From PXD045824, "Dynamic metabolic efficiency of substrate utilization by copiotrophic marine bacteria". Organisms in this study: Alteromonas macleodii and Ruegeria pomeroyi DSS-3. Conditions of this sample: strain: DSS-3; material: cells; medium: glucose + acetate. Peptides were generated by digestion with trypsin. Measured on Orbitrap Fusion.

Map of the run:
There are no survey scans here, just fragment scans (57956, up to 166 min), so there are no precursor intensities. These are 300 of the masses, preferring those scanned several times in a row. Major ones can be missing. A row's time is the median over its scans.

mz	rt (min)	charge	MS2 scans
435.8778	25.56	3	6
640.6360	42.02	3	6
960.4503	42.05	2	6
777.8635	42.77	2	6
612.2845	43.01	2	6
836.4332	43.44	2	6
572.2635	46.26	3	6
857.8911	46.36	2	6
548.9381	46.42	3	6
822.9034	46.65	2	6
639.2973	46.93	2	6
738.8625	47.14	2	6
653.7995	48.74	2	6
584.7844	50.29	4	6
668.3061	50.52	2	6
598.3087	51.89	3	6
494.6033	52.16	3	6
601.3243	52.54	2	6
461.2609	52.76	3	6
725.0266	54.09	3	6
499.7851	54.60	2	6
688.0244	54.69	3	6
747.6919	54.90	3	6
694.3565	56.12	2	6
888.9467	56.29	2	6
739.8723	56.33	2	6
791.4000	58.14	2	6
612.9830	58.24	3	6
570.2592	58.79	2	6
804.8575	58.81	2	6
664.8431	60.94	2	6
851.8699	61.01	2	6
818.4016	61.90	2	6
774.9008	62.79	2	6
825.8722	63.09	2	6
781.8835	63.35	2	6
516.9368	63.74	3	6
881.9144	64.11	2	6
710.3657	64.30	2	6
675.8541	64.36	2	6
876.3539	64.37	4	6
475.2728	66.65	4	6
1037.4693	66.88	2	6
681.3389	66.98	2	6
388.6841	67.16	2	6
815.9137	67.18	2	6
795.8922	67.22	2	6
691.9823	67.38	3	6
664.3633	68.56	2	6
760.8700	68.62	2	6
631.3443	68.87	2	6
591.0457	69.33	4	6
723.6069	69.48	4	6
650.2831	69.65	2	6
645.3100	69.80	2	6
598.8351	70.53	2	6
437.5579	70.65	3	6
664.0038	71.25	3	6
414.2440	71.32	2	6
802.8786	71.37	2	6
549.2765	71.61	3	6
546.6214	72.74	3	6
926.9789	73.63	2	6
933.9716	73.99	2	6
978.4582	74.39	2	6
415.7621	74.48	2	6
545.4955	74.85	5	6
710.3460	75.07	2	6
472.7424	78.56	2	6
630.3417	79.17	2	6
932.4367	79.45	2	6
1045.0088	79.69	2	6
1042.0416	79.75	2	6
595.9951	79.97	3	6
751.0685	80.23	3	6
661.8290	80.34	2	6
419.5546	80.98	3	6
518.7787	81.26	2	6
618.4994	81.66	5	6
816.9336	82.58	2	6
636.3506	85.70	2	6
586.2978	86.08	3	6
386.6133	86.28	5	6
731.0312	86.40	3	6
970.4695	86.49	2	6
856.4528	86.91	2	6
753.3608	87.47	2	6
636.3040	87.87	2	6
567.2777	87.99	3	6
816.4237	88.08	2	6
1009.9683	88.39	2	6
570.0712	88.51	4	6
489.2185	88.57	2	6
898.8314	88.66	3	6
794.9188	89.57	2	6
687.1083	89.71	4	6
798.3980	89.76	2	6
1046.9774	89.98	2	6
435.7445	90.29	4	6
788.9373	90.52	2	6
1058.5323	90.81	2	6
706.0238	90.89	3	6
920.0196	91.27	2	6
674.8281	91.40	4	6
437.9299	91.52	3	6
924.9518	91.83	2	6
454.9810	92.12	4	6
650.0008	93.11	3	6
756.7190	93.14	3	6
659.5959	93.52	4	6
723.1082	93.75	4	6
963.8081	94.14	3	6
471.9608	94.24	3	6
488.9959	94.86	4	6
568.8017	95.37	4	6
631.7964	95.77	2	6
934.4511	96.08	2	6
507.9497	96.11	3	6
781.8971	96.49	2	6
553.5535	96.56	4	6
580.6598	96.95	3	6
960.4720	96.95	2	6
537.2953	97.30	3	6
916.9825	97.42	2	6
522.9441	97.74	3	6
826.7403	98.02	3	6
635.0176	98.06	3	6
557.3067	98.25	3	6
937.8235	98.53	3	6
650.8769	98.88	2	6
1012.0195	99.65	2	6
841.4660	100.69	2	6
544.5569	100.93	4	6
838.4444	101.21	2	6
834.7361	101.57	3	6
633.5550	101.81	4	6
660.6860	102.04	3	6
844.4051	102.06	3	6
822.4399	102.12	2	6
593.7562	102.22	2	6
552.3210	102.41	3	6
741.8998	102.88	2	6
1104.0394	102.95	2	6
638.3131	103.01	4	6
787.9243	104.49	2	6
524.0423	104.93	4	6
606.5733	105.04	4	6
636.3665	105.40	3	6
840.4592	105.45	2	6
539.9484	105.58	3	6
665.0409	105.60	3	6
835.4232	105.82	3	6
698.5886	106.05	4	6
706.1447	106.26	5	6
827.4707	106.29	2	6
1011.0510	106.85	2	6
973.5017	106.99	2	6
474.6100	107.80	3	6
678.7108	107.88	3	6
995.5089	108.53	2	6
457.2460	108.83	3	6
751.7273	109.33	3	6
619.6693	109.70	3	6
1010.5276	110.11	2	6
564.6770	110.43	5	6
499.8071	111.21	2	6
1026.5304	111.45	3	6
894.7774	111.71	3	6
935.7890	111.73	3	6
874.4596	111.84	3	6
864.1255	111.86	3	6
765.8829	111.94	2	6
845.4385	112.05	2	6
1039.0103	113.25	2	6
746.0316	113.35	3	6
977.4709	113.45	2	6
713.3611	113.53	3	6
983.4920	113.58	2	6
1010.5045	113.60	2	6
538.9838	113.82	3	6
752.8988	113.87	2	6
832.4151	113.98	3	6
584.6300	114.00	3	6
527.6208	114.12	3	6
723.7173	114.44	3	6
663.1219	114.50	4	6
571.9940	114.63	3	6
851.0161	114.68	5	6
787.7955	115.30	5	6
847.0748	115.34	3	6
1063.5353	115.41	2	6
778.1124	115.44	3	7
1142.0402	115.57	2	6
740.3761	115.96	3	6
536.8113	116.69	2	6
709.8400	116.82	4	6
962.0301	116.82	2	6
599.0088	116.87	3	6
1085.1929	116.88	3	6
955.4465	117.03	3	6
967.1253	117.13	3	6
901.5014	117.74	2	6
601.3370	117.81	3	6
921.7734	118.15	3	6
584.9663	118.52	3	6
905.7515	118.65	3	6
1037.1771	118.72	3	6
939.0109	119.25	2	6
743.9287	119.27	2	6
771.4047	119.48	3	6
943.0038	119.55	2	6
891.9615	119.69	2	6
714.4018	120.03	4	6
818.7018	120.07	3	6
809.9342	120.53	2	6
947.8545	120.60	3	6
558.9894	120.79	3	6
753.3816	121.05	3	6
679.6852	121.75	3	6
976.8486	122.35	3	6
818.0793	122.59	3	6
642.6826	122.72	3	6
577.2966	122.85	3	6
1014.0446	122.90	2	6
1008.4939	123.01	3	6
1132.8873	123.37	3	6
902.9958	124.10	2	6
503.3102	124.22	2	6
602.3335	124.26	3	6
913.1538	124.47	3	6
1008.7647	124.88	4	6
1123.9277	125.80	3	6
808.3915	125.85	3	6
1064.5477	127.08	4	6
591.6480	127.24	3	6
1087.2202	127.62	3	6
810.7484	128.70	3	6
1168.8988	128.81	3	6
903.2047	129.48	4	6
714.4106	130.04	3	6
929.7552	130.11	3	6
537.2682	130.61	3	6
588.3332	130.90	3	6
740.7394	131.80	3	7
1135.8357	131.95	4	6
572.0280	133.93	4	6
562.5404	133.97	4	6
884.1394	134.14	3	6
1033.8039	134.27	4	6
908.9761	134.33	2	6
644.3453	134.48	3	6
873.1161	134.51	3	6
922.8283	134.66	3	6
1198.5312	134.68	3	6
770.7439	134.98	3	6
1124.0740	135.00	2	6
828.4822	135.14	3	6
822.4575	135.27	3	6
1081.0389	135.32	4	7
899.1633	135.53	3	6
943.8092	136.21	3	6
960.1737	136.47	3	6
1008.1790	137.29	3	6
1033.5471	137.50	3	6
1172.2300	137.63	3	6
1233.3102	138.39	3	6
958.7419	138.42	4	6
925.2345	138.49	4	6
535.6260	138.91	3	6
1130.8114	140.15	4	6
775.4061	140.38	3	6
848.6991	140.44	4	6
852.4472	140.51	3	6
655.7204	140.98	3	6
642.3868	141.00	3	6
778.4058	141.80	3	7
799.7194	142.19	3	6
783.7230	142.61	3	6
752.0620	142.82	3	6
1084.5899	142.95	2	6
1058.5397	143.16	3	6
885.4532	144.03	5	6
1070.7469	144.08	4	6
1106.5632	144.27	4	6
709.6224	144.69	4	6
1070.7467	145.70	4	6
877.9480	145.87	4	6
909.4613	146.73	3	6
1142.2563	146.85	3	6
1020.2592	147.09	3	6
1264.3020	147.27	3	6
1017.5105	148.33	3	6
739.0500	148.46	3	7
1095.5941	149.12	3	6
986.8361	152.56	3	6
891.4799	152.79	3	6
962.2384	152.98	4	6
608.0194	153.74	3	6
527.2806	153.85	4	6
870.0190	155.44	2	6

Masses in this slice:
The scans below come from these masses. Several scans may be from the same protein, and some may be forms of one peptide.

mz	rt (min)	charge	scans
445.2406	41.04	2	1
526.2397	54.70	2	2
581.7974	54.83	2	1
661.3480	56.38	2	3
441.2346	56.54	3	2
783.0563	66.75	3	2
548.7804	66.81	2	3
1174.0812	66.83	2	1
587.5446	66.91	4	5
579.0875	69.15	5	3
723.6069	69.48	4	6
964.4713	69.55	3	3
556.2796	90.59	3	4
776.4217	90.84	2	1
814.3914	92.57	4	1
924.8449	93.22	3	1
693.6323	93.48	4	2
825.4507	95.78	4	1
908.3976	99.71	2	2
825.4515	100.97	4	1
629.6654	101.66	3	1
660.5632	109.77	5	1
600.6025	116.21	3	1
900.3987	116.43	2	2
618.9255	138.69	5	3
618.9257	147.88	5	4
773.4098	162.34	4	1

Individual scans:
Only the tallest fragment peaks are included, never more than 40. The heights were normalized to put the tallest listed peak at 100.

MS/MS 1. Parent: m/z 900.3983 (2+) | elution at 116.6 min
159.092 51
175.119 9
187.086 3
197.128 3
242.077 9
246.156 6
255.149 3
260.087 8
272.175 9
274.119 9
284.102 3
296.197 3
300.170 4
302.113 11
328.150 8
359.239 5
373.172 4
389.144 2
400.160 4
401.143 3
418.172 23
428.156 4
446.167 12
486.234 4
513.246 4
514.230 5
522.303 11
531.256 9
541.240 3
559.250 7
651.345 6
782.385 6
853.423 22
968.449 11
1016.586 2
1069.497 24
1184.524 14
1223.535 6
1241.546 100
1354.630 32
Likeliest peptide: GSDWLGDTDAMEYLAR 99%
Marked peaks: 159.092 [imm. W] | 175.119 [y1] | 242.077 [b3-18] | 246.156 [y2] | 260.087 [b3] | 272.175 [int WL-28] | 274.119 [int DW-28] | 300.170 [int WL] | 302.113 [int DW] | 359.239 [y3] | 389.144 [int SDW] | 418.172 [a4] | 428.156 [b4-18] | 446.167 [b4] | 522.303 [y4] | 531.256 [a5] | 541.240 [b5-18] | 559.250 [b5] | 651.345 [y5] | 782.385 [y6] | 853.423 [y7] | 968.449 [y8] | 1069.497 [y9] | 1184.524 [y10] | 1223.535 [y11-18] | 1241.546 [y11] | 1354.630 [y12]

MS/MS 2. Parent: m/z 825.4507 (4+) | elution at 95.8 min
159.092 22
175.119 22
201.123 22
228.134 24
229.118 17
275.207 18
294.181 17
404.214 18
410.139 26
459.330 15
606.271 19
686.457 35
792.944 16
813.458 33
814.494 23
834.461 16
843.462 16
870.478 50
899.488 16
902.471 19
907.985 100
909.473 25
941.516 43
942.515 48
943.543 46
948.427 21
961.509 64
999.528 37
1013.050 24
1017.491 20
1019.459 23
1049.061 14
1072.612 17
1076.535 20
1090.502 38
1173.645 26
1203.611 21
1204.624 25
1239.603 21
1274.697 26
Likeliest peptide: VEGNKVELSYRPVITEPLTTEEQGGIALKK 90%
Marked peaks: 201.123 [a2] | 228.134 [int GGI] | 229.118 [b2] | 275.207 [y2] | 459.330 [y4] | 686.457 [y7] | 792.944 [b14(2+)] | 834.461 [b15-18(2+)] | 843.462 [b15(2+)] | 907.985 [b16(2+)] | 943.543 [y9] | 1013.050 [b18(2+)] | 1072.612 [y10] | 1173.645 [y11] | 1274.697 [y12]

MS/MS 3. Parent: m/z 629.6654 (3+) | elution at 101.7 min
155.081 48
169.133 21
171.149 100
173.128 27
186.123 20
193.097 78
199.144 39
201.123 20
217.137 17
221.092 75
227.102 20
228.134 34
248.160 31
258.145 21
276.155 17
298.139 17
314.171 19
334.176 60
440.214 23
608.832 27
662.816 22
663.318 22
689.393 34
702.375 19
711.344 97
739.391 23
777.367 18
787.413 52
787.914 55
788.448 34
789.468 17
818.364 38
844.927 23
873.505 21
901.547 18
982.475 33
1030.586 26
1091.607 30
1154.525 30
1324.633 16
Likeliest peptide: VVDPEAANPVLNLASVEK, carrying a sodium ion in place of a proton (+21.982 Da) at an undetermined site 40% / none of these 60%
Marked peaks: 171.149 [a2] | 199.144 [b2] | 258.145 [int ASV] | 298.139 [y2] | 314.171 [b3] | 787.413 [y15(2+)] | 787.914 [y15(2+) iso1] | 844.927 [y16(2+)] | 1091.607 [y10]

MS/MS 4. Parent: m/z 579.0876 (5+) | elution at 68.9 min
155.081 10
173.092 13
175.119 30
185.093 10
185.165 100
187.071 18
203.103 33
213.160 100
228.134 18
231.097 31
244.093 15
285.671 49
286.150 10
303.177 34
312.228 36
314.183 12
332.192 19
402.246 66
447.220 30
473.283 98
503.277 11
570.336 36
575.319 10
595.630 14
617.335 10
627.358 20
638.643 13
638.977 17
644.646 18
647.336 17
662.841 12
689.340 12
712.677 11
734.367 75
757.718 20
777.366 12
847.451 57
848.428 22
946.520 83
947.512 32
Likeliest peptide: TEEGKIYQRPFGGHTTEFGEGPAVQR 90%
Marked peaks: 175.119 [y1] | 203.103 [a2] | 231.097 [b2] | 244.093 [int GEG] | 285.671 [y5(2+)] | 286.150 [y2-17] | 303.177 [y2] | 314.183 [y6(2+)] | 402.246 [y3] | 473.283 [y4] | 570.336 [y5] | 627.358 [y6] | 644.646 [b17(3+)] | 712.677 [b19(3+)]

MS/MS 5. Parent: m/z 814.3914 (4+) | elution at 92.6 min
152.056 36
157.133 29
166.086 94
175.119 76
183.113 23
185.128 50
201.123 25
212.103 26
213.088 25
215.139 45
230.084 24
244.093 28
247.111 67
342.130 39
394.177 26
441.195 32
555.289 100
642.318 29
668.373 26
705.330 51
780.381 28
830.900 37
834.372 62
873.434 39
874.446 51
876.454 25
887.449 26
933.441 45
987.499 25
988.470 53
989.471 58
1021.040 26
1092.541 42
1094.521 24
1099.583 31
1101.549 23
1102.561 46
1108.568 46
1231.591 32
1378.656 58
Likeliest peptide: none found

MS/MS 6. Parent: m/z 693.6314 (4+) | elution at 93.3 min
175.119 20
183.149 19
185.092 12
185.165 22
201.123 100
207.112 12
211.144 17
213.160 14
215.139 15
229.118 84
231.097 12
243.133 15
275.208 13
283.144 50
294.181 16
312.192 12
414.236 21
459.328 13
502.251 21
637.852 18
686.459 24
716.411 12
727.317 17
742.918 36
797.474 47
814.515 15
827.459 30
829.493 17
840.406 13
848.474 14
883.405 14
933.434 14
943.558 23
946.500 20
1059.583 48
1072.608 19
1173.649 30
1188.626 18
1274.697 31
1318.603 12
Compared with scan 2, this peptide measures about 527.28 Da lighter. Recurring here: scan 2's b2, y2, y4, y7, y9, y10, y11 and y12.
Likeliest peptide: VELSYRPVITEPLTTEEQGGIALKK 90%
Marked peaks: 183.149 [int PL-28] | 185.165 [int VI-28] | 201.123 [a2] | 211.144 [int PL] | 213.160 [int VI] | 215.139 [int IT] | 229.118 [b2] | 231.097 [int TE] | 243.133 [int EL] | 275.208 [y2] | 294.181 [int PLT-18] | 312.192 [int PLT] | 459.328 [y4] | 637.852 [y12(2+)] | 686.459 [y7] | 742.918 [y14(2+)] | 814.515 [y8] | 848.474 [y23(3+)] | 943.558 [y9] | 1072.608 [y10] | 1173.649 [y11] | 1274.697 [y12]

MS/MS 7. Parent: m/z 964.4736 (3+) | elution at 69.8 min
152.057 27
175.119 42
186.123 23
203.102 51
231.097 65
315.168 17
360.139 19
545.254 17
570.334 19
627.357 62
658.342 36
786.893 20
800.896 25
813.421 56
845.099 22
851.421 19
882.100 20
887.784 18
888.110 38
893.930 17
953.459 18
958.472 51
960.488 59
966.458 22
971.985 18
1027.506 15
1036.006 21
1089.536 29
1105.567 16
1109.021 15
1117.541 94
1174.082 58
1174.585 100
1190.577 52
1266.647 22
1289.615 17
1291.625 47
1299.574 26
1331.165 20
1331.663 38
The same neutral mass as scan 4, in a different charge state. Recurring here: that scan's b2, y1, y5 and y6.
Likeliest peptide: TEEGKIYQRPFGGHTTEFGEGPAVQR 99%
Marked peaks: 175.119 [y1] | 186.123 [int GK] | 203.102 [a2] | 231.097 [b2] | 315.168 [int EGK] | 360.139 [b3] | 545.254 [b5] | 570.334 [y5] | 627.357 [y6] | 658.342 [b6] | 800.896 [b14(2+)] | 813.421 [y8] | 851.421 [b15(2+)] | 893.930 [y17(2+)] | 958.472 [parent-18(3+)] | 960.488 [y9] | 966.458 [b17(2+)] | 971.985 [y18(2+)] | 1027.506 [y19-17(2+)] | 1036.006 [y19(2+)] | 1089.536 [y10] | 1105.567 [b9] | 1109.021 [y20-17(2+)] | 1117.541 [y20(2+)] | 1174.082 [y21(2+)] | 1174.585 [y21(2+) iso1] | 1190.577 [y11] | 1266.647 [y23(2+)] | 1291.625 [y12] | 1331.165 [y24(2+)] | 1331.663 [b11-18]

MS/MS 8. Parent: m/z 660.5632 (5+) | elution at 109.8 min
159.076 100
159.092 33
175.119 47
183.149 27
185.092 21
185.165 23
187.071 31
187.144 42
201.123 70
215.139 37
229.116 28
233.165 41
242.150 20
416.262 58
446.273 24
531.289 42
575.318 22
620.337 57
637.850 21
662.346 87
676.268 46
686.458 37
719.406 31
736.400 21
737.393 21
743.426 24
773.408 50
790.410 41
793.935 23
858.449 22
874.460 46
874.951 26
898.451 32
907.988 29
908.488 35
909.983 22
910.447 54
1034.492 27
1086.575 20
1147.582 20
Same neutral mass as scan 2, at another charge, but 14 min later. Shared peaks include scan 2's b2, b16(2+) and y7.
Likeliest peptide: VEGNKVELSYRPVITEPLTTEEQGGIALKK 60% / none of these 40%
Marked peaks: 201.123 [a2] | 229.116 [b2] | 637.850 [y12(2+)] | 686.458 [y7] | 736.400 [b13(2+)] | 907.988 [b16(2+)] | 908.488 [b16(2+) iso1]

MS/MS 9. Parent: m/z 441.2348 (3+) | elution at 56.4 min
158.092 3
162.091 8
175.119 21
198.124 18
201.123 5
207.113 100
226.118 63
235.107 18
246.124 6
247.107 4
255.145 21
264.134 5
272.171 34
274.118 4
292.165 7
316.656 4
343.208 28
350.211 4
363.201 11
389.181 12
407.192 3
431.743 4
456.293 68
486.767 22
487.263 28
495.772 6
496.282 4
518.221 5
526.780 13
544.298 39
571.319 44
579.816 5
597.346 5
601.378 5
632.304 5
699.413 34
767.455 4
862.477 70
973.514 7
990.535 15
Likeliest peptide: YAPQYKDLAPR 99%
Marked peaks: 158.092 [y1-17] | 175.119 [y1] | 198.124 [int PQ-28] | 207.113 [a2] | 226.118 [int PQ] | 235.107 [b2] | 255.145 [y2-17] | 272.171 [y2] | 292.165 [int YK] | 343.208 [y3] | 350.211 [y6(2+)] | 363.201 [y9(3+)] | 389.181 [int PQY] | 407.192 [int YKD] | 431.743 [y7(2+)] | 456.293 [y4] | 486.767 [y8-18(2+)] | 487.263 [y8-17(2+)] | 495.772 [y8(2+)] | 544.298 [y9(2+)] | 571.319 [y5] | 579.816 [y10(2+)] | 632.304 [int PQYKD] | 699.413 [y6] | 862.477 [y7] | 973.514 [y8-17] | 990.535 [y8]

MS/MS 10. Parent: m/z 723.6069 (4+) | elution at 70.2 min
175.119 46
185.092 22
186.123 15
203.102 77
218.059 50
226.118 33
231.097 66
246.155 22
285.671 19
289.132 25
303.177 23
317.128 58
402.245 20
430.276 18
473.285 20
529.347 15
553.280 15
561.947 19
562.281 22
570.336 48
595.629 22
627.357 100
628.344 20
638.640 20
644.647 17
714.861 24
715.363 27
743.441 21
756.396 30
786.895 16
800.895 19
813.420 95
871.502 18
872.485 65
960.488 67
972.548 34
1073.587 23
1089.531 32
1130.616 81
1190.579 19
The same neutral mass as scan 7, at another charge and at about the same time. The peaks in common include scan 7's b14(2+), y1, y5, y6, y8, y9, y10 and y11.
Likeliest peptide: TEEGKIYQRPFGGHTTEFGEGPAVQR 99%
Marked peaks: 175.119 [y1] | 186.123 [int GK] | 203.102 [a2] | 226.118 [int GPA] | 231.097 [b2] | 285.671 [y5(2+)] | 303.177 [y2] | 402.245 [y3] | 473.285 [y4] | 553.280 [b9(2+)] | 570.336 [y5] | 627.357 [y6] | 644.647 [b17(3+)] | 756.396 [y7] | 800.895 [b14(2+)] | 813.420 [y8] | 960.488 [y9] | 1089.531 [y10] | 1190.579 [y11]

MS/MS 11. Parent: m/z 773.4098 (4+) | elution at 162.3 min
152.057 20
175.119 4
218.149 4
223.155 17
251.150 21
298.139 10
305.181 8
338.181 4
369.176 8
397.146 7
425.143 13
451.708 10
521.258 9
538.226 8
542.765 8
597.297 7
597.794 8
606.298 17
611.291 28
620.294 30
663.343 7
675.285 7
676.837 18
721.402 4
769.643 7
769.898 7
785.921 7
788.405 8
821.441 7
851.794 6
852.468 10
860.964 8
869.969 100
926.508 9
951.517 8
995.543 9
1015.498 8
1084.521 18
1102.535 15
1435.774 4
Likeliest peptide: DGDHIHLNLSHLPAEALAERLPGISESAK 90%
Marked peaks: 218.149 [y2] | 223.155 [int HI-28] | 251.150 [int HI] | 298.139 [int PAE] | 305.181 [y3] | 338.181 [int LSH] | 369.176 [int PAEA] | 397.146 [a4] | 425.143 [b4] | 451.708 [b8(2+)] | 521.258 [y5] | 538.226 [b5] | 542.765 [b10-18(2+)] | 611.291 [b11-18(2+)] | 620.294 [b11(2+)] | 675.285 [b6] | 676.837 [b12(2+)] | 721.402 [y14(2+)] | 785.921 [y15(2+)] | 788.405 [y8] | 821.441 [y16(2+)] | 851.794 [y24(3+)] | 860.964 [y17-18(2+)] | 869.969 [y17(2+)] | 926.508 [y18(2+)] | 1015.498 [b9] | 1084.521 [b10-18] | 1102.535 [b10]

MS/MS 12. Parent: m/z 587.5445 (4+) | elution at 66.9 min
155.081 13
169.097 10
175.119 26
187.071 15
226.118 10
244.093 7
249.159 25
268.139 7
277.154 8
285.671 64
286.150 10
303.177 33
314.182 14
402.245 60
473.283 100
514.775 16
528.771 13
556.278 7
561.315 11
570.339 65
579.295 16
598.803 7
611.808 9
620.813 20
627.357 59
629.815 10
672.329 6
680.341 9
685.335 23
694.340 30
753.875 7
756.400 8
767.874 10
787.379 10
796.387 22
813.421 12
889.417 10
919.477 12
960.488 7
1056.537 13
Against scan 10, this peptide measures about 544.25 Da lighter. Shared peaks include scan 10's y3, y4, y5, y5(2+), y6, y7, y8 and y9. Moved by the same mass, divided by the ion's charge: scan 10's b14(2+) to 528.771 (b9(2+) here).
Likeliest peptide: IYQRPFGGHTTEFGEGPAVQR 99%
Marked peaks: 155.081 [int GP] | 169.097 [int PA] | 175.119 [y1] | 187.071 [int GE] | 226.118 [int GPA] | 244.093 [int GEG] | 249.159 [a2] | 277.154 [b2] | 285.671 [y5(2+)] | 286.150 [y2-17] | 303.177 [y2] | 314.182 [y6(2+)] | 402.245 [y3] | 473.283 [y4] | 528.771 [b9(2+)] | 561.315 [b4] | 570.339 [y5] | 579.295 [b10(2+)] | 620.813 [b11-18(2+)] | 627.357 [y6] | 629.815 [b11(2+)] | 685.335 [b12-18(2+)] | 694.340 [b12(2+)] | 756.400 [y7] | 767.874 [b13(2+)] | 787.379 [b14-18(2+)] | 796.387 [b14(2+)] | 813.421 [y8] | 889.417 [b16(2+)] | 919.477 [b8] | 960.488 [y9] | 1056.537 [b9]

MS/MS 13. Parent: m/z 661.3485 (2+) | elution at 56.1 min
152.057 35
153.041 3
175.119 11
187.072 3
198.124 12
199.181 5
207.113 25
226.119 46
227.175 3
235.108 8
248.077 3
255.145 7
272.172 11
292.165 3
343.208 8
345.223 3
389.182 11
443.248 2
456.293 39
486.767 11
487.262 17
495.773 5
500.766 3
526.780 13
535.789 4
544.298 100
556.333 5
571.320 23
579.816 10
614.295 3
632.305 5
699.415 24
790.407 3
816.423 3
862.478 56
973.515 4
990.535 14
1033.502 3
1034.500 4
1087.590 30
The same neutral mass as scan 9, in a different charge state and at about the same time. Recurring here: scan 9's y4, y5, y6, y7, y8, y8(2+), y9(2+) and y10(2+).
Likeliest peptide: YAPQYKDLAPR 99%
Marked peaks: 175.119 [y1] | 198.124 [int PQ-28] | 207.113 [a2] | 226.119 [int PQ] | 235.108 [b2] | 255.145 [y2-17] | 272.172 [y2] | 292.165 [int YK] | 343.208 [y3] | 389.182 [int PQY] | 456.293 [y4] | 486.767 [y8-18(2+)] | 487.262 [y8-17(2+)] | 495.773 [y8(2+)] | 535.789 [y9-17(2+)] | 544.298 [y9(2+)] | 571.320 [y5] | 579.816 [y10(2+)] | 632.305 [int PQYKD] | 699.415 [y6] | 862.478 [y7] | 973.515 [y8-17] | 990.535 [y8] | 1033.502 [b9-17] | 1087.590 [y9]

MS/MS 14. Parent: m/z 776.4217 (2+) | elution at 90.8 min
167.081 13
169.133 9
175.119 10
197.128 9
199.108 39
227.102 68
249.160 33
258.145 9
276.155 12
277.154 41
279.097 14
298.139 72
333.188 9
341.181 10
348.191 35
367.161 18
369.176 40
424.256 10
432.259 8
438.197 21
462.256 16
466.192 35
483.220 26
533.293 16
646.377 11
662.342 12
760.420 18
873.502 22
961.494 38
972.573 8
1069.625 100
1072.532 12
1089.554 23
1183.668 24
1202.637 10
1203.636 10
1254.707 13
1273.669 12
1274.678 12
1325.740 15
Likeliest peptide: PEAANPVLNLASVEK 99%
Marked peaks: 169.133 [int PV-28] | 197.128 [int PV] | 199.108 [a2] | 227.102 [b2] | 258.145 [y2-18] | 276.155 [y2] | 298.139 [b3] | 341.181 [a4] | 369.176 [b4] | 424.256 [int NPVL] | 462.256 [y4] | 466.192 [b5-17] | 483.220 [b5] | 533.293 [y5] | 646.377 [y6] | 760.420 [y7] | 873.502 [y8] | 972.573 [y9] | 1069.625 [y10] | 1183.668 [y11] | 1254.707 [y12] | 1325.740 [y13]

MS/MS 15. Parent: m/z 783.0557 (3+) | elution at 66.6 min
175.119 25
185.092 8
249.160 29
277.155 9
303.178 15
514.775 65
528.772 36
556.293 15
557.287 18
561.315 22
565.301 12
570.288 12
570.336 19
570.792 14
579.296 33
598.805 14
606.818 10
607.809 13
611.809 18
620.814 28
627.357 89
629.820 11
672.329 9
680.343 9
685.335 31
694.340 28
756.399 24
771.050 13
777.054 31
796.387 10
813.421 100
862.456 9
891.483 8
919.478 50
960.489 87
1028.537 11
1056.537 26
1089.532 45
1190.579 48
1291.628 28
Same neutral mass as scan 12, at another charge and at about the same time. Recurring here: that scan's b14(2+), y1, y2, y5, y6, y7, y8 and y9.
Likeliest peptide: IYQRPFGGHTTEFGEGPAVQR 99%
Marked peaks: 175.119 [y1] | 249.160 [a2] | 277.155 [b2] | 303.178 [y2] | 528.772 [b9(2+)] | 561.315 [b4] | 570.288 [b10-18(2+)] | 570.336 [y5] | 570.792 [b10-18(2+) iso1] | 579.296 [b10(2+)] | 620.814 [b11-18(2+)] | 627.357 [y6] | 629.820 [b11(2+)] | 685.335 [b12-18(2+)] | 694.340 [b12(2+)] | 756.399 [y7] | 777.054 [parent-18(3+)] | 796.387 [b14(2+)] | 813.421 [y8] | 862.456 [b7] | 891.483 [a8] | 919.478 [b8] | 960.489 [y9] | 1028.537 [a9] | 1056.537 [b9] | 1089.532 [y10] | 1190.579 [y11] | 1291.628 [y12]

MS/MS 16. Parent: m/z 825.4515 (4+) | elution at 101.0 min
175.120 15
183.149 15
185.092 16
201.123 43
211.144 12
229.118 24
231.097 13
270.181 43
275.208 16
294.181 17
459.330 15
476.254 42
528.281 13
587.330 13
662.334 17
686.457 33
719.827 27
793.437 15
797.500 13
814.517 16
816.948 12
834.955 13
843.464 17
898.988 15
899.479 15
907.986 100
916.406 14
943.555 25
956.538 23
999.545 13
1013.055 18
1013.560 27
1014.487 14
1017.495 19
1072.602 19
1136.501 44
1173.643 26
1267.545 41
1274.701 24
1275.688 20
The same precursor as scan 2, but 5 min later. Recurring here: scan 2's b18(2+), y2, y4, y7, y9, y10, y11 and y12.
Likeliest peptide: VEGNKVELSYRPVITEPLTTEEQGGIALKK 90%
Marked peaks: 183.149 [int PL-28] | 201.123 [a2] | 211.144 [int PL] | 229.118 [b2] | 231.097 [int TE] | 275.208 [y2] | 459.330 [y4] | 528.281 [b5] | 587.330 [y11(2+)] | 686.457 [y7] | 797.500 [y8-17] | 814.517 [y8] | 834.955 [b15-17(2+)] | 843.464 [b15(2+)] | 898.988 [b16-18(2+)] | 899.479 [b16-17(2+)] | 907.986 [b16(2+)] | 943.555 [y9] | 1013.055 [b18(2+)] | 1013.560 [b18(2+) iso1] | 1072.602 [y10] | 1173.643 [y11] | 1274.701 [y12] | 1275.688 [b11]
Another precursor seems to contribute: VGIIMGSQSDWPTMK, charge 2, m/z 825.40; its peaks: 270.181 [b3] | 476.254 [y4] | 662.334 [y5] | 1136.501 [y10] | 1267.545 [y11]

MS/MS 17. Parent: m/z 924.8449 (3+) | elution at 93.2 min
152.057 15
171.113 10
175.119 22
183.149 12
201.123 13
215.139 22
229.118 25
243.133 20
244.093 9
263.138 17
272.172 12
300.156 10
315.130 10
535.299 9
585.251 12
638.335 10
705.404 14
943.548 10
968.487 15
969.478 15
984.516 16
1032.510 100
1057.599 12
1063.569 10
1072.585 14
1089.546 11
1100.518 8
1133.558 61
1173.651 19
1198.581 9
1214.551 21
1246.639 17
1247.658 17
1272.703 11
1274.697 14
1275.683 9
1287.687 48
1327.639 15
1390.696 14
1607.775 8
Likeliest peptide: VELSYRPVITEPLTTEEQGGIALKK via the M+1 peak 90%
Marked peaks: 201.123 [a2] | 229.118 [b2] | 315.130 [int EQG] | 943.548 [y9] | 1057.599 [b9] | 1072.585 [y10] | 1173.651 [y11] | 1274.697 [y12] | 1287.687 [b11]

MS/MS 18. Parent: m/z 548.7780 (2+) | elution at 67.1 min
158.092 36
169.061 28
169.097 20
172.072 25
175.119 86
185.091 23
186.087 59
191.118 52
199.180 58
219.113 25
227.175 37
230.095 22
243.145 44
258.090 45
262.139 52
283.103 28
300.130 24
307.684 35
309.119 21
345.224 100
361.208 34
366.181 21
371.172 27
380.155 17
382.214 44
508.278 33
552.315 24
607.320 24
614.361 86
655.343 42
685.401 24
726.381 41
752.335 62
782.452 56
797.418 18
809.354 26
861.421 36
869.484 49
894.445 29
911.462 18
Likeliest peptide: AFDRFDGLR 95%
Marked peaks: 158.092 [y1-17] | 175.119 [y1] | 191.118 [a2] | 219.113 [b2] | 345.224 [y3] | 382.214 [y6(2+)] | 607.320 [y5] | 752.335 [b6] | 809.354 [b7] | 861.421 [y7-17]
Another precursor seems to contribute: ANNAAFFVDK, charge 2, m/z 548.77; its peaks: 186.087 [b2] | 262.139 [y2] | 300.130 [b3] | 361.208 [y3] | 508.278 [y4] | 655.343 [y5] | 726.381 [y6] | 797.418 [y7] | 911.462 [y8]

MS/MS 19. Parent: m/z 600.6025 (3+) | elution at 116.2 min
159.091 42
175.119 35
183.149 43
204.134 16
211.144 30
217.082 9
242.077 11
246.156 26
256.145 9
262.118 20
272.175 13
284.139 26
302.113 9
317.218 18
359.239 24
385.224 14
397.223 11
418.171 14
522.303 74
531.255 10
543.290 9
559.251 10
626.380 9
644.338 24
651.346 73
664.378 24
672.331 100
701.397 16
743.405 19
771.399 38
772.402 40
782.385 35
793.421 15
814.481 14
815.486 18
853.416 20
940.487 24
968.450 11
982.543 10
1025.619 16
The same neutral mass as scan 1, in a different charge state and at about the same time. The peaks in common include that scan's y1, y2, y3, y4, y5, y6, y7 and y8.
Likeliest peptide: GSDWLGDTDAMEYLAR 99%
Marked peaks: 159.091 [imm. W] | 175.119 [y1] | 242.077 [b3-18] | 246.156 [y2] | 359.239 [y3] | 522.303 [y4] | 531.255 [a5] | 559.251 [b5] | 651.346 [y5] | 782.385 [y6] | 853.416 [y7] | 968.450 [y8]
Another precursor seems to contribute: RIDGTEVPLLTPWIGK, charge 3, m/z 599.01; its peaks: 204.134 [y2] | 317.218 [y3] | 543.290 [b5] | 672.331 [b6] | 701.397 [y6] | 771.399 [b7] | 814.481 [y7]

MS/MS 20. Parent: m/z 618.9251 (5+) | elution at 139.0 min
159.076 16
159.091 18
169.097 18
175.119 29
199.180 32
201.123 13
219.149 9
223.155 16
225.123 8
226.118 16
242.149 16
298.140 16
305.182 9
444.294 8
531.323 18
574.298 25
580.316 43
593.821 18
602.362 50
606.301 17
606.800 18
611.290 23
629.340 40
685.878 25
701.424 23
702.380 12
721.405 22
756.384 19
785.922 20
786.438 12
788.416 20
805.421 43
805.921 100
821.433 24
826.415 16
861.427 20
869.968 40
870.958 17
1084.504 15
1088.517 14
The same neutral mass as scan 11, in a different charge state, but 23 min earlier. The peaks in common include that scan's y3, y8, y14(2+), y15(2+), y16(2+) and y17(2+).
Likeliest peptide: DGDHIHLNLSHLPAEALAERLPGISESAK 90%
Marked peaks: 201.123 [y2-17] | 298.140 [int PAE] | 305.182 [y3] | 580.316 [y17(3+)] | 593.821 [y11(2+)] | 611.290 [b11-18(2+)] | 629.340 [y12(2+)] | 685.878 [y13(2+)] | 721.405 [y14(2+)] | 785.922 [y15(2+)] | 788.416 [y8] | 821.433 [y16(2+)] | 869.968 [y17(2+)] | 1084.504 [b10-18]

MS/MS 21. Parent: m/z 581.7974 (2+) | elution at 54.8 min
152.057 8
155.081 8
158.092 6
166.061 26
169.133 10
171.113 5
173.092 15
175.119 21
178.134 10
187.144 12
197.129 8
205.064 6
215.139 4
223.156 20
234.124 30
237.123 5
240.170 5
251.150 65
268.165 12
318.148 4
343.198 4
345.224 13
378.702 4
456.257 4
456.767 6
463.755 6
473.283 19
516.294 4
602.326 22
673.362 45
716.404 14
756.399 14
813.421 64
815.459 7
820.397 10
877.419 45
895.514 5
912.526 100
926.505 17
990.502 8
Likeliest peptide: ATLGM(ox)AEQGLR 99%
Marked peaks: 155.081 [b2-18] | 158.092 [y1-17] | 173.092 [b2] | 175.119 [y1] | 268.165 [b3-18] | 318.148 [int LGM(ox)] | 343.198 [b4] | 345.224 [y3] | 456.257 [y4-17] | 473.283 [y4] | 602.326 [y5] | 673.362 [y6] | 756.399 [y7-64] | 813.421 [y8-64] | 820.397 [y7] | 877.419 [y8] | 926.505 [y9-64] | 990.502 [y9]

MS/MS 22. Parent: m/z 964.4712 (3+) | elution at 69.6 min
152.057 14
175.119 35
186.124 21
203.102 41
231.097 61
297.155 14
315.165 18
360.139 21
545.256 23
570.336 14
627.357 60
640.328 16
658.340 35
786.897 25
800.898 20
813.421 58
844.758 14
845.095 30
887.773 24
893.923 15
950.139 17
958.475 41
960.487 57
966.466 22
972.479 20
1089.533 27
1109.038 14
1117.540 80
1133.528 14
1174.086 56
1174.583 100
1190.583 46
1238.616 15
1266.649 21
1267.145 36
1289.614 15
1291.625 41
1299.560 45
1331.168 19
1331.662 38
The same neutral mass as scan 10, in a different charge state. The peaks in common include that scan's b14(2+), y1, y5, y6, y8, y9, y10 and y11.
Likeliest peptide: TEEGKIYQRPFGGHTTEFGEGPAVQR 99%
Marked peaks: 175.119 [y1] | 186.124 [int GK] | 203.102 [a2] | 231.097 [b2] | 297.155 [int EGK-18] | 315.165 [int EGK] | 360.139 [b3] | 545.256 [b5] | 570.336 [y5] | 627.357 [y6] | 640.328 [b6-18] | 658.340 [b6] | 800.898 [b14(2+)] | 813.421 [y8] | 844.758 [y23(3+)] | 845.095 [y23(3+) iso1] | 887.773 [y24(3+)] | 893.923 [y17(2+)] | 958.475 [parent-18(3+)] | 960.487 [y9] | 966.466 [b17(2+)] | 1089.533 [y10] | 1117.540 [y20(2+)] | 1174.086 [y21(2+)] | 1174.583 [y21(2+) iso1] | 1190.583 [y11] | 1266.649 [y23(2+)] | 1267.145 [y23(2+) iso1] | 1291.625 [y12] | 1331.168 [y24(2+)] | 1331.662 [b11-18]

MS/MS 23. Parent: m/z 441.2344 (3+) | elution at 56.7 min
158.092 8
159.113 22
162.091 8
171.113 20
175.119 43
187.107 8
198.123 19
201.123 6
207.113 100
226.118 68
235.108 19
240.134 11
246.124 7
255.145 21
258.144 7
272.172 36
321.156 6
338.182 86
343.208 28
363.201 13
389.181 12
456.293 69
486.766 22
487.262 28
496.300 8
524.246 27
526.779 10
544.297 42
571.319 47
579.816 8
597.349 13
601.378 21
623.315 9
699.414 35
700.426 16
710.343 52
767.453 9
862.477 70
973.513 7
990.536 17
The same neutral mass as scan 13, in a different charge state. Recurring here: scan 13's y3, y4, y5, y6, y7, y8, y9(2+) and y10(2+).
Likeliest peptide: YAPQYKDLAPR 99%
Marked peaks: 158.092 [y1-17] | 175.119 [y1] | 198.123 [int PQ-28] | 207.113 [a2] | 226.118 [int PQ] | 235.108 [b2] | 255.145 [y2-17] | 272.172 [y2] | 343.208 [y3] | 363.201 [y9(3+)] | 389.181 [int PQY] | 456.293 [y4] | 486.766 [y8-18(2+)] | 487.262 [y8-17(2+)] | 544.297 [y9(2+)] | 571.319 [y5] | 579.816 [y10(2+)] | 699.414 [y6] | 862.477 [y7] | 973.513 [y8-17] | 990.536 [y8]
Another precursor seems to contribute: GISVADYR, charge 2, m/z 440.73; its peaks: 171.113 [b2] | 258.144 [b3] | 338.182 [y2] | 524.246 [y4] | 623.315 [y5] | 710.343 [y6]

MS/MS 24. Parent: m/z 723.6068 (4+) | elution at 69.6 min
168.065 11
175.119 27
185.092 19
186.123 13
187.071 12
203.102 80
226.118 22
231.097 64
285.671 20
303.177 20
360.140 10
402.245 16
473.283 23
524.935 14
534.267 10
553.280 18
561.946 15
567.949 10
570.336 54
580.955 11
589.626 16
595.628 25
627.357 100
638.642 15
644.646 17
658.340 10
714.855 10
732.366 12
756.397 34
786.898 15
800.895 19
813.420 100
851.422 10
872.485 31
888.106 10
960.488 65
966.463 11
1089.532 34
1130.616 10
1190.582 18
The same precursor as scan 10. Recurring here: that scan's y5, y5(2+), y6, y7, y8, y9, y10 and y11.
Likeliest peptide: TEEGKIYQRPFGGHTTEFGEGPAVQR 99%
Marked peaks: 175.119 [y1] | 186.123 [int GK] | 187.071 [int EG] | 203.102 [a2] | 226.118 [int GPA] | 231.097 [b2] | 285.671 [y5(2+)] | 303.177 [y2] | 360.140 [b3] | 402.245 [y3] | 473.283 [y4] | 534.267 [b14(3+)] | 553.280 [b9(2+)] | 567.949 [b15(3+)] | 570.336 [y5] | 627.357 [y6] | 644.646 [b17(3+)] | 658.340 [b6] | 732.366 [b13(2+)] | 756.397 [y7] | 800.895 [b14(2+)] | 813.420 [y8] | 851.422 [b15(2+)] | 960.488 [y9] | 966.463 [b17(2+)] | 1089.532 [y10] | 1190.582 [y11]

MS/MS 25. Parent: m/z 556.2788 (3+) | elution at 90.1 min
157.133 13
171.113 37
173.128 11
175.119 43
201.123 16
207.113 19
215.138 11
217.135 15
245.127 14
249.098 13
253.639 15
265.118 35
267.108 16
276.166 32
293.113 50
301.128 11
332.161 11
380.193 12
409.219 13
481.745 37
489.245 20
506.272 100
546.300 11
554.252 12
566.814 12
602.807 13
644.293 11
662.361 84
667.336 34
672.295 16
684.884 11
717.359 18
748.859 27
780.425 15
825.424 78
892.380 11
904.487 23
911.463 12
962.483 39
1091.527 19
Likeliest peptide: AVYELEHYGVPFSR 99%
Marked peaks: 171.113 [b2] | 175.119 [y1] | 245.127 [y2-17] | 249.098 [int EH-18] | 253.639 [y4(2+)] | 265.118 [int YE-28] | 267.108 [int EH] | 293.113 [int YE] | 301.128 [int HY] | 332.161 [int PFS] | 380.193 [int LEH] | 409.219 [y3] | 481.745 [y8(2+)] | 489.245 [y4-17] | 506.272 [y4] | 602.807 [y10(2+)] | 662.361 [y6] | 667.336 [y11(2+)] | 748.859 [y12(2+)] | 825.424 [y7] | 962.483 [y8] | 1091.527 [y9]

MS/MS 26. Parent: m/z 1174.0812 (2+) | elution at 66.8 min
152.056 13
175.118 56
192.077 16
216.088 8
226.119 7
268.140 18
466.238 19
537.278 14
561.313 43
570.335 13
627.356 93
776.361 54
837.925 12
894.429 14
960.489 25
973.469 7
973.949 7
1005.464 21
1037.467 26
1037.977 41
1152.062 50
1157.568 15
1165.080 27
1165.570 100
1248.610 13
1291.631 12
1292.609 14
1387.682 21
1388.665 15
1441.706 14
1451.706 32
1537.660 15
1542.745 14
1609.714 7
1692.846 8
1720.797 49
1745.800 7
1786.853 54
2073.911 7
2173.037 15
Same neutral mass as scan 12, in a different charge state and at about the same time. Shared peaks include scan 12's b4, y1, y5, y6 and y9.
Likeliest peptide: IYQRPFGGHTTEFGEGPAVQR 90%
Marked peaks: 175.118 [y1] | 226.119 [int GPA] | 561.313 [b4] | 570.335 [y5] | 627.356 [y6] | 960.489 [y9] | 973.469 [b18(2+)] | 1157.568 [b10] | 1165.080 [parent-18(2+)] | 1165.570 [parent-17(2+)] | 1291.631 [y12] | 1387.682 [b12] | 1542.745 [y15] | 1720.797 [b15] | 1786.853 [y17] | 2173.037 [b20]

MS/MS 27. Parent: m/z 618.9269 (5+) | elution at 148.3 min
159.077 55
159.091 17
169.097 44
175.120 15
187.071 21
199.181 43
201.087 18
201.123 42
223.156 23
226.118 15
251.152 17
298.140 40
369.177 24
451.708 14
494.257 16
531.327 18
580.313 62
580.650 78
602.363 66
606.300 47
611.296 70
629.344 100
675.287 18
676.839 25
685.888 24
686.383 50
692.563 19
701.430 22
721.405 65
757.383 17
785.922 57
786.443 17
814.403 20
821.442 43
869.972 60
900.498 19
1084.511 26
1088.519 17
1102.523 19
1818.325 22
The same precursor as scan 20, but 9 min later. Shared peaks include scan 20's y12(2+), y13(2+), y14(2+), y15(2+), y16(2+), y17(2+) and y17(3+).
Likeliest peptide: DGDHIHLNLSHLPAEALAERLPGISESAK 90%
Marked peaks: 159.077 [int SA] | 169.097 [int PA] | 201.087 [int AE] | 201.123 [y2-17] | 223.156 [int HI-28] | 251.152 [int HI] | 298.140 [int PAE] | 369.177 [int PAEA] | 451.708 [b8(2+)] | 580.313 [y17(3+)] | 580.650 [y17(3+) iso1] | 611.296 [b11-18(2+)] | 629.344 [y12(2+)] | 675.287 [b6] | 676.839 [b12(2+)] | 685.888 [y13(2+)] | 721.405 [y14(2+)] | 785.922 [y15(2+)] | 821.442 [y16(2+)] | 869.972 [y17(2+)] | 1084.511 [b10-18] | 1102.523 [b10]

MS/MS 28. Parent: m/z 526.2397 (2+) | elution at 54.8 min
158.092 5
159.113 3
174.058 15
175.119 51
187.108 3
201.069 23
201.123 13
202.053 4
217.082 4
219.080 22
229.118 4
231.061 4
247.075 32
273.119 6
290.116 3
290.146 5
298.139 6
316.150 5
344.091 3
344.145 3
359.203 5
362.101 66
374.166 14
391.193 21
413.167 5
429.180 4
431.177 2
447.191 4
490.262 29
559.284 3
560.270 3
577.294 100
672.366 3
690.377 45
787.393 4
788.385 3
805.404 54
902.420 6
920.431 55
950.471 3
Likeliest peptide: MDDLSVTDR 99%
Marked peaks: 158.092 [y1-17] | 159.113 [int SV-28] | 175.119 [y1] | 187.108 [int SV] | 201.123 [int LS] | 217.082 [int TD] | 219.080 [a2] | 229.118 [int DL] | 231.061 [int DD] | 247.075 [b2] | 273.119 [y2-17] | 290.146 [y2] | 298.139 [int DLS-18] | 316.150 [int DLS] | 344.091 [b3-18] | 344.145 [int DDL] | 362.101 [b3] | 374.166 [y3-17] | 391.193 [y3] | 431.177 [int DDLS] | 490.262 [y4] | 559.284 [y5-18] | 560.270 [y5-17] | 577.294 [y5] | 672.366 [y6-18] | 690.377 [y6] | 787.393 [y7-18] | 788.385 [y7-17] | 805.404 [y7] | 902.420 [y8-18] | 920.431 [y8]

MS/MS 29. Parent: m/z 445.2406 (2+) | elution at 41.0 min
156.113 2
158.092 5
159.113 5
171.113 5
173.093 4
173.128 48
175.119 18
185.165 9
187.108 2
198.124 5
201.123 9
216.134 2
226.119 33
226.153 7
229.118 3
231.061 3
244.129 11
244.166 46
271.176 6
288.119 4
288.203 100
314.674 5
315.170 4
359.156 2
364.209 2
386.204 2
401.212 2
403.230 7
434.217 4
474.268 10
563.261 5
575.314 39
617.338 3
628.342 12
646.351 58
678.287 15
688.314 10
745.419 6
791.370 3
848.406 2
Likeliest peptide: GSVATADLR 99%
Marked peaks: 158.092 [y1-17] | 159.113 [int SV-28] | 171.113 [int VA] | 173.093 [int AT] | 175.119 [y1] | 187.108 [int SV] | 201.123 [int DL-28] | 216.134 [a3] | 226.119 [b3-18] | 229.118 [int DL] | 244.129 [b3] | 271.176 [y2-17] | 288.119 [int TAD] | 288.203 [y2] | 314.674 [y6-18(2+)] | 315.170 [b4] | 359.156 [int ATAD] | 364.209 [y7-18(2+)] | 386.204 [y3-17] | 403.230 [y3] | 474.268 [y4] | 575.314 [y5] | 628.342 [y6-18] | 646.351 [y6] | 745.419 [y7]

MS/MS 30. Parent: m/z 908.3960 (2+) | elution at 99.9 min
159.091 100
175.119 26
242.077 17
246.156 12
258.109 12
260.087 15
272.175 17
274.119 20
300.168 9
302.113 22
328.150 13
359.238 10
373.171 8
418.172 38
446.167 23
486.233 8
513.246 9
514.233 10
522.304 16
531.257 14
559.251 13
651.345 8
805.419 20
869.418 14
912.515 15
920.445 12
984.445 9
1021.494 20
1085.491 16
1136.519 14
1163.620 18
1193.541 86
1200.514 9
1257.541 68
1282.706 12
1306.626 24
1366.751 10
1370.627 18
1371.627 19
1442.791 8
Compared with scan 19, the neutral mass is about 15.99 Da heavier. Recurring here: that scan's b5, y1, y2, y3, y4 and y5. Moved by the same mass: that scan's y7 to 869.418, y8 to 984.445.
Likeliest peptide: GSDWLGDTDAM(ox)EYLAR 99%
Marked peaks: 159.091 [imm. W] | 175.119 [y1] | 242.077 [b3-18] | 246.156 [y2] | 260.087 [b3] | 272.175 [int WL-28] | 274.119 [int DW-28] | 300.168 [int WL] | 302.113 [int DW] | 359.238 [y3] | 418.172 [a4] | 446.167 [b4] | 522.304 [y4] | 531.257 [a5] | 559.251 [b5] | 651.345 [y5] | 805.419 [y7-64] | 869.418 [y7] | 920.445 [y8-64] | 984.445 [y8] | 1021.494 [y9-64] | 1085.491 [y9] | 1136.519 [y10-64] | 1193.541 [y11-64] | 1200.514 [y10] | 1257.541 [y11] | 1306.626 [y12-64] | 1370.627 [y12] | 1371.627 [y12 iso1]

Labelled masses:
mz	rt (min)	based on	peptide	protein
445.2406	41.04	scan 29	GSVATADLR	sdhA
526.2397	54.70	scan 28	MDDLSVTDR	sdhA
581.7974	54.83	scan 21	ATLGM(ox)AEQGLR	sdhA
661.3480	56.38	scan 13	YAPQYKDLAPR	sdhA
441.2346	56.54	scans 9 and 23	YAPQYKDLAPR	sdhA
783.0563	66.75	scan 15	IYQRPFGGHTTEFGEGPAVQR	sdhA
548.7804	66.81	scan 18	AFDRFDGLR	sdhA
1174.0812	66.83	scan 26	IYQRPFGGHTTEFGEGPAVQR	sdhA
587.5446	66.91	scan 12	IYQRPFGGHTTEFGEGPAVQR	sdhA
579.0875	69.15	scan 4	TEEGKIYQRPFGGHTTEFGEGPAVQR	sdhA
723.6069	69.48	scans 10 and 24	TEEGKIYQRPFGGHTTEFGEGPAVQR	sdhA
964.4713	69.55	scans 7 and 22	TEEGKIYQRPFGGHTTEFGEGPAVQR	sdhA
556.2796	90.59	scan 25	AVYELEHYGVPFSR	sdhA
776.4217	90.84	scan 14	PEAANPVLNLASVEK	sdhA
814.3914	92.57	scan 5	unassigned	-
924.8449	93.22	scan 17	VELSYRPVITEPLTTEEQGGIALKK via the M+1 peak	sdhA
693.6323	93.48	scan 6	VELSYRPVITEPLTTEEQGGIALKK	sdhA
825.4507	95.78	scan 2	VEGNKVELSYRPVITEPLTTEEQGGIALKK	sdhA
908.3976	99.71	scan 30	GSDWLGDTDAM(ox)EYLAR	sdhA
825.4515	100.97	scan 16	VEGNKVELSYRPVITEPLTTEEQGGIALKK	sdhA
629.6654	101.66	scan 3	VVDPEAANPVLNLASVEK with a sodium ion in place of a proton (+21.982 Da) (unlocalised) (only a guess)	sdhA, if the peptide is right
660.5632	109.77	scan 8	VEGNKVELSYRPVITEPLTTEEQGGIALKK (uncertain)	sdhA, if the peptide is right
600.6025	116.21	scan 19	GSDWLGDTDAMEYLAR	sdhA
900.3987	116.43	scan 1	GSDWLGDTDAMEYLAR	sdhA
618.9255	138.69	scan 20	DGDHIHLNLSHLPAEALAERLPGISESAK	sdhA
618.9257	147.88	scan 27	DGDHIHLNLSHLPAEALAERLPGISESAK	sdhA
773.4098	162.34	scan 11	DGDHIHLNLSHLPAEALAERLPGISESAK	sdhA

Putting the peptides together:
- Scans 1, 2, 4, 6, 7, 9, 10, 11, 12, 13, 14, 15, 16, 17, 18, 19, 20, 21, 22, 23, 24, 25, 26, 27, 28, 29 and 30: 13 peptides of Succinate dehydrogenase flavoprotein subunit (sdhA, Q5LXE8). These scans cover residues 25-35, 78-93, 98-137, 280-290, 310-338, 428-451, 455-463, 497-505 and 564-593 of its 601 residues. Scans 3 and 8 may belong here too.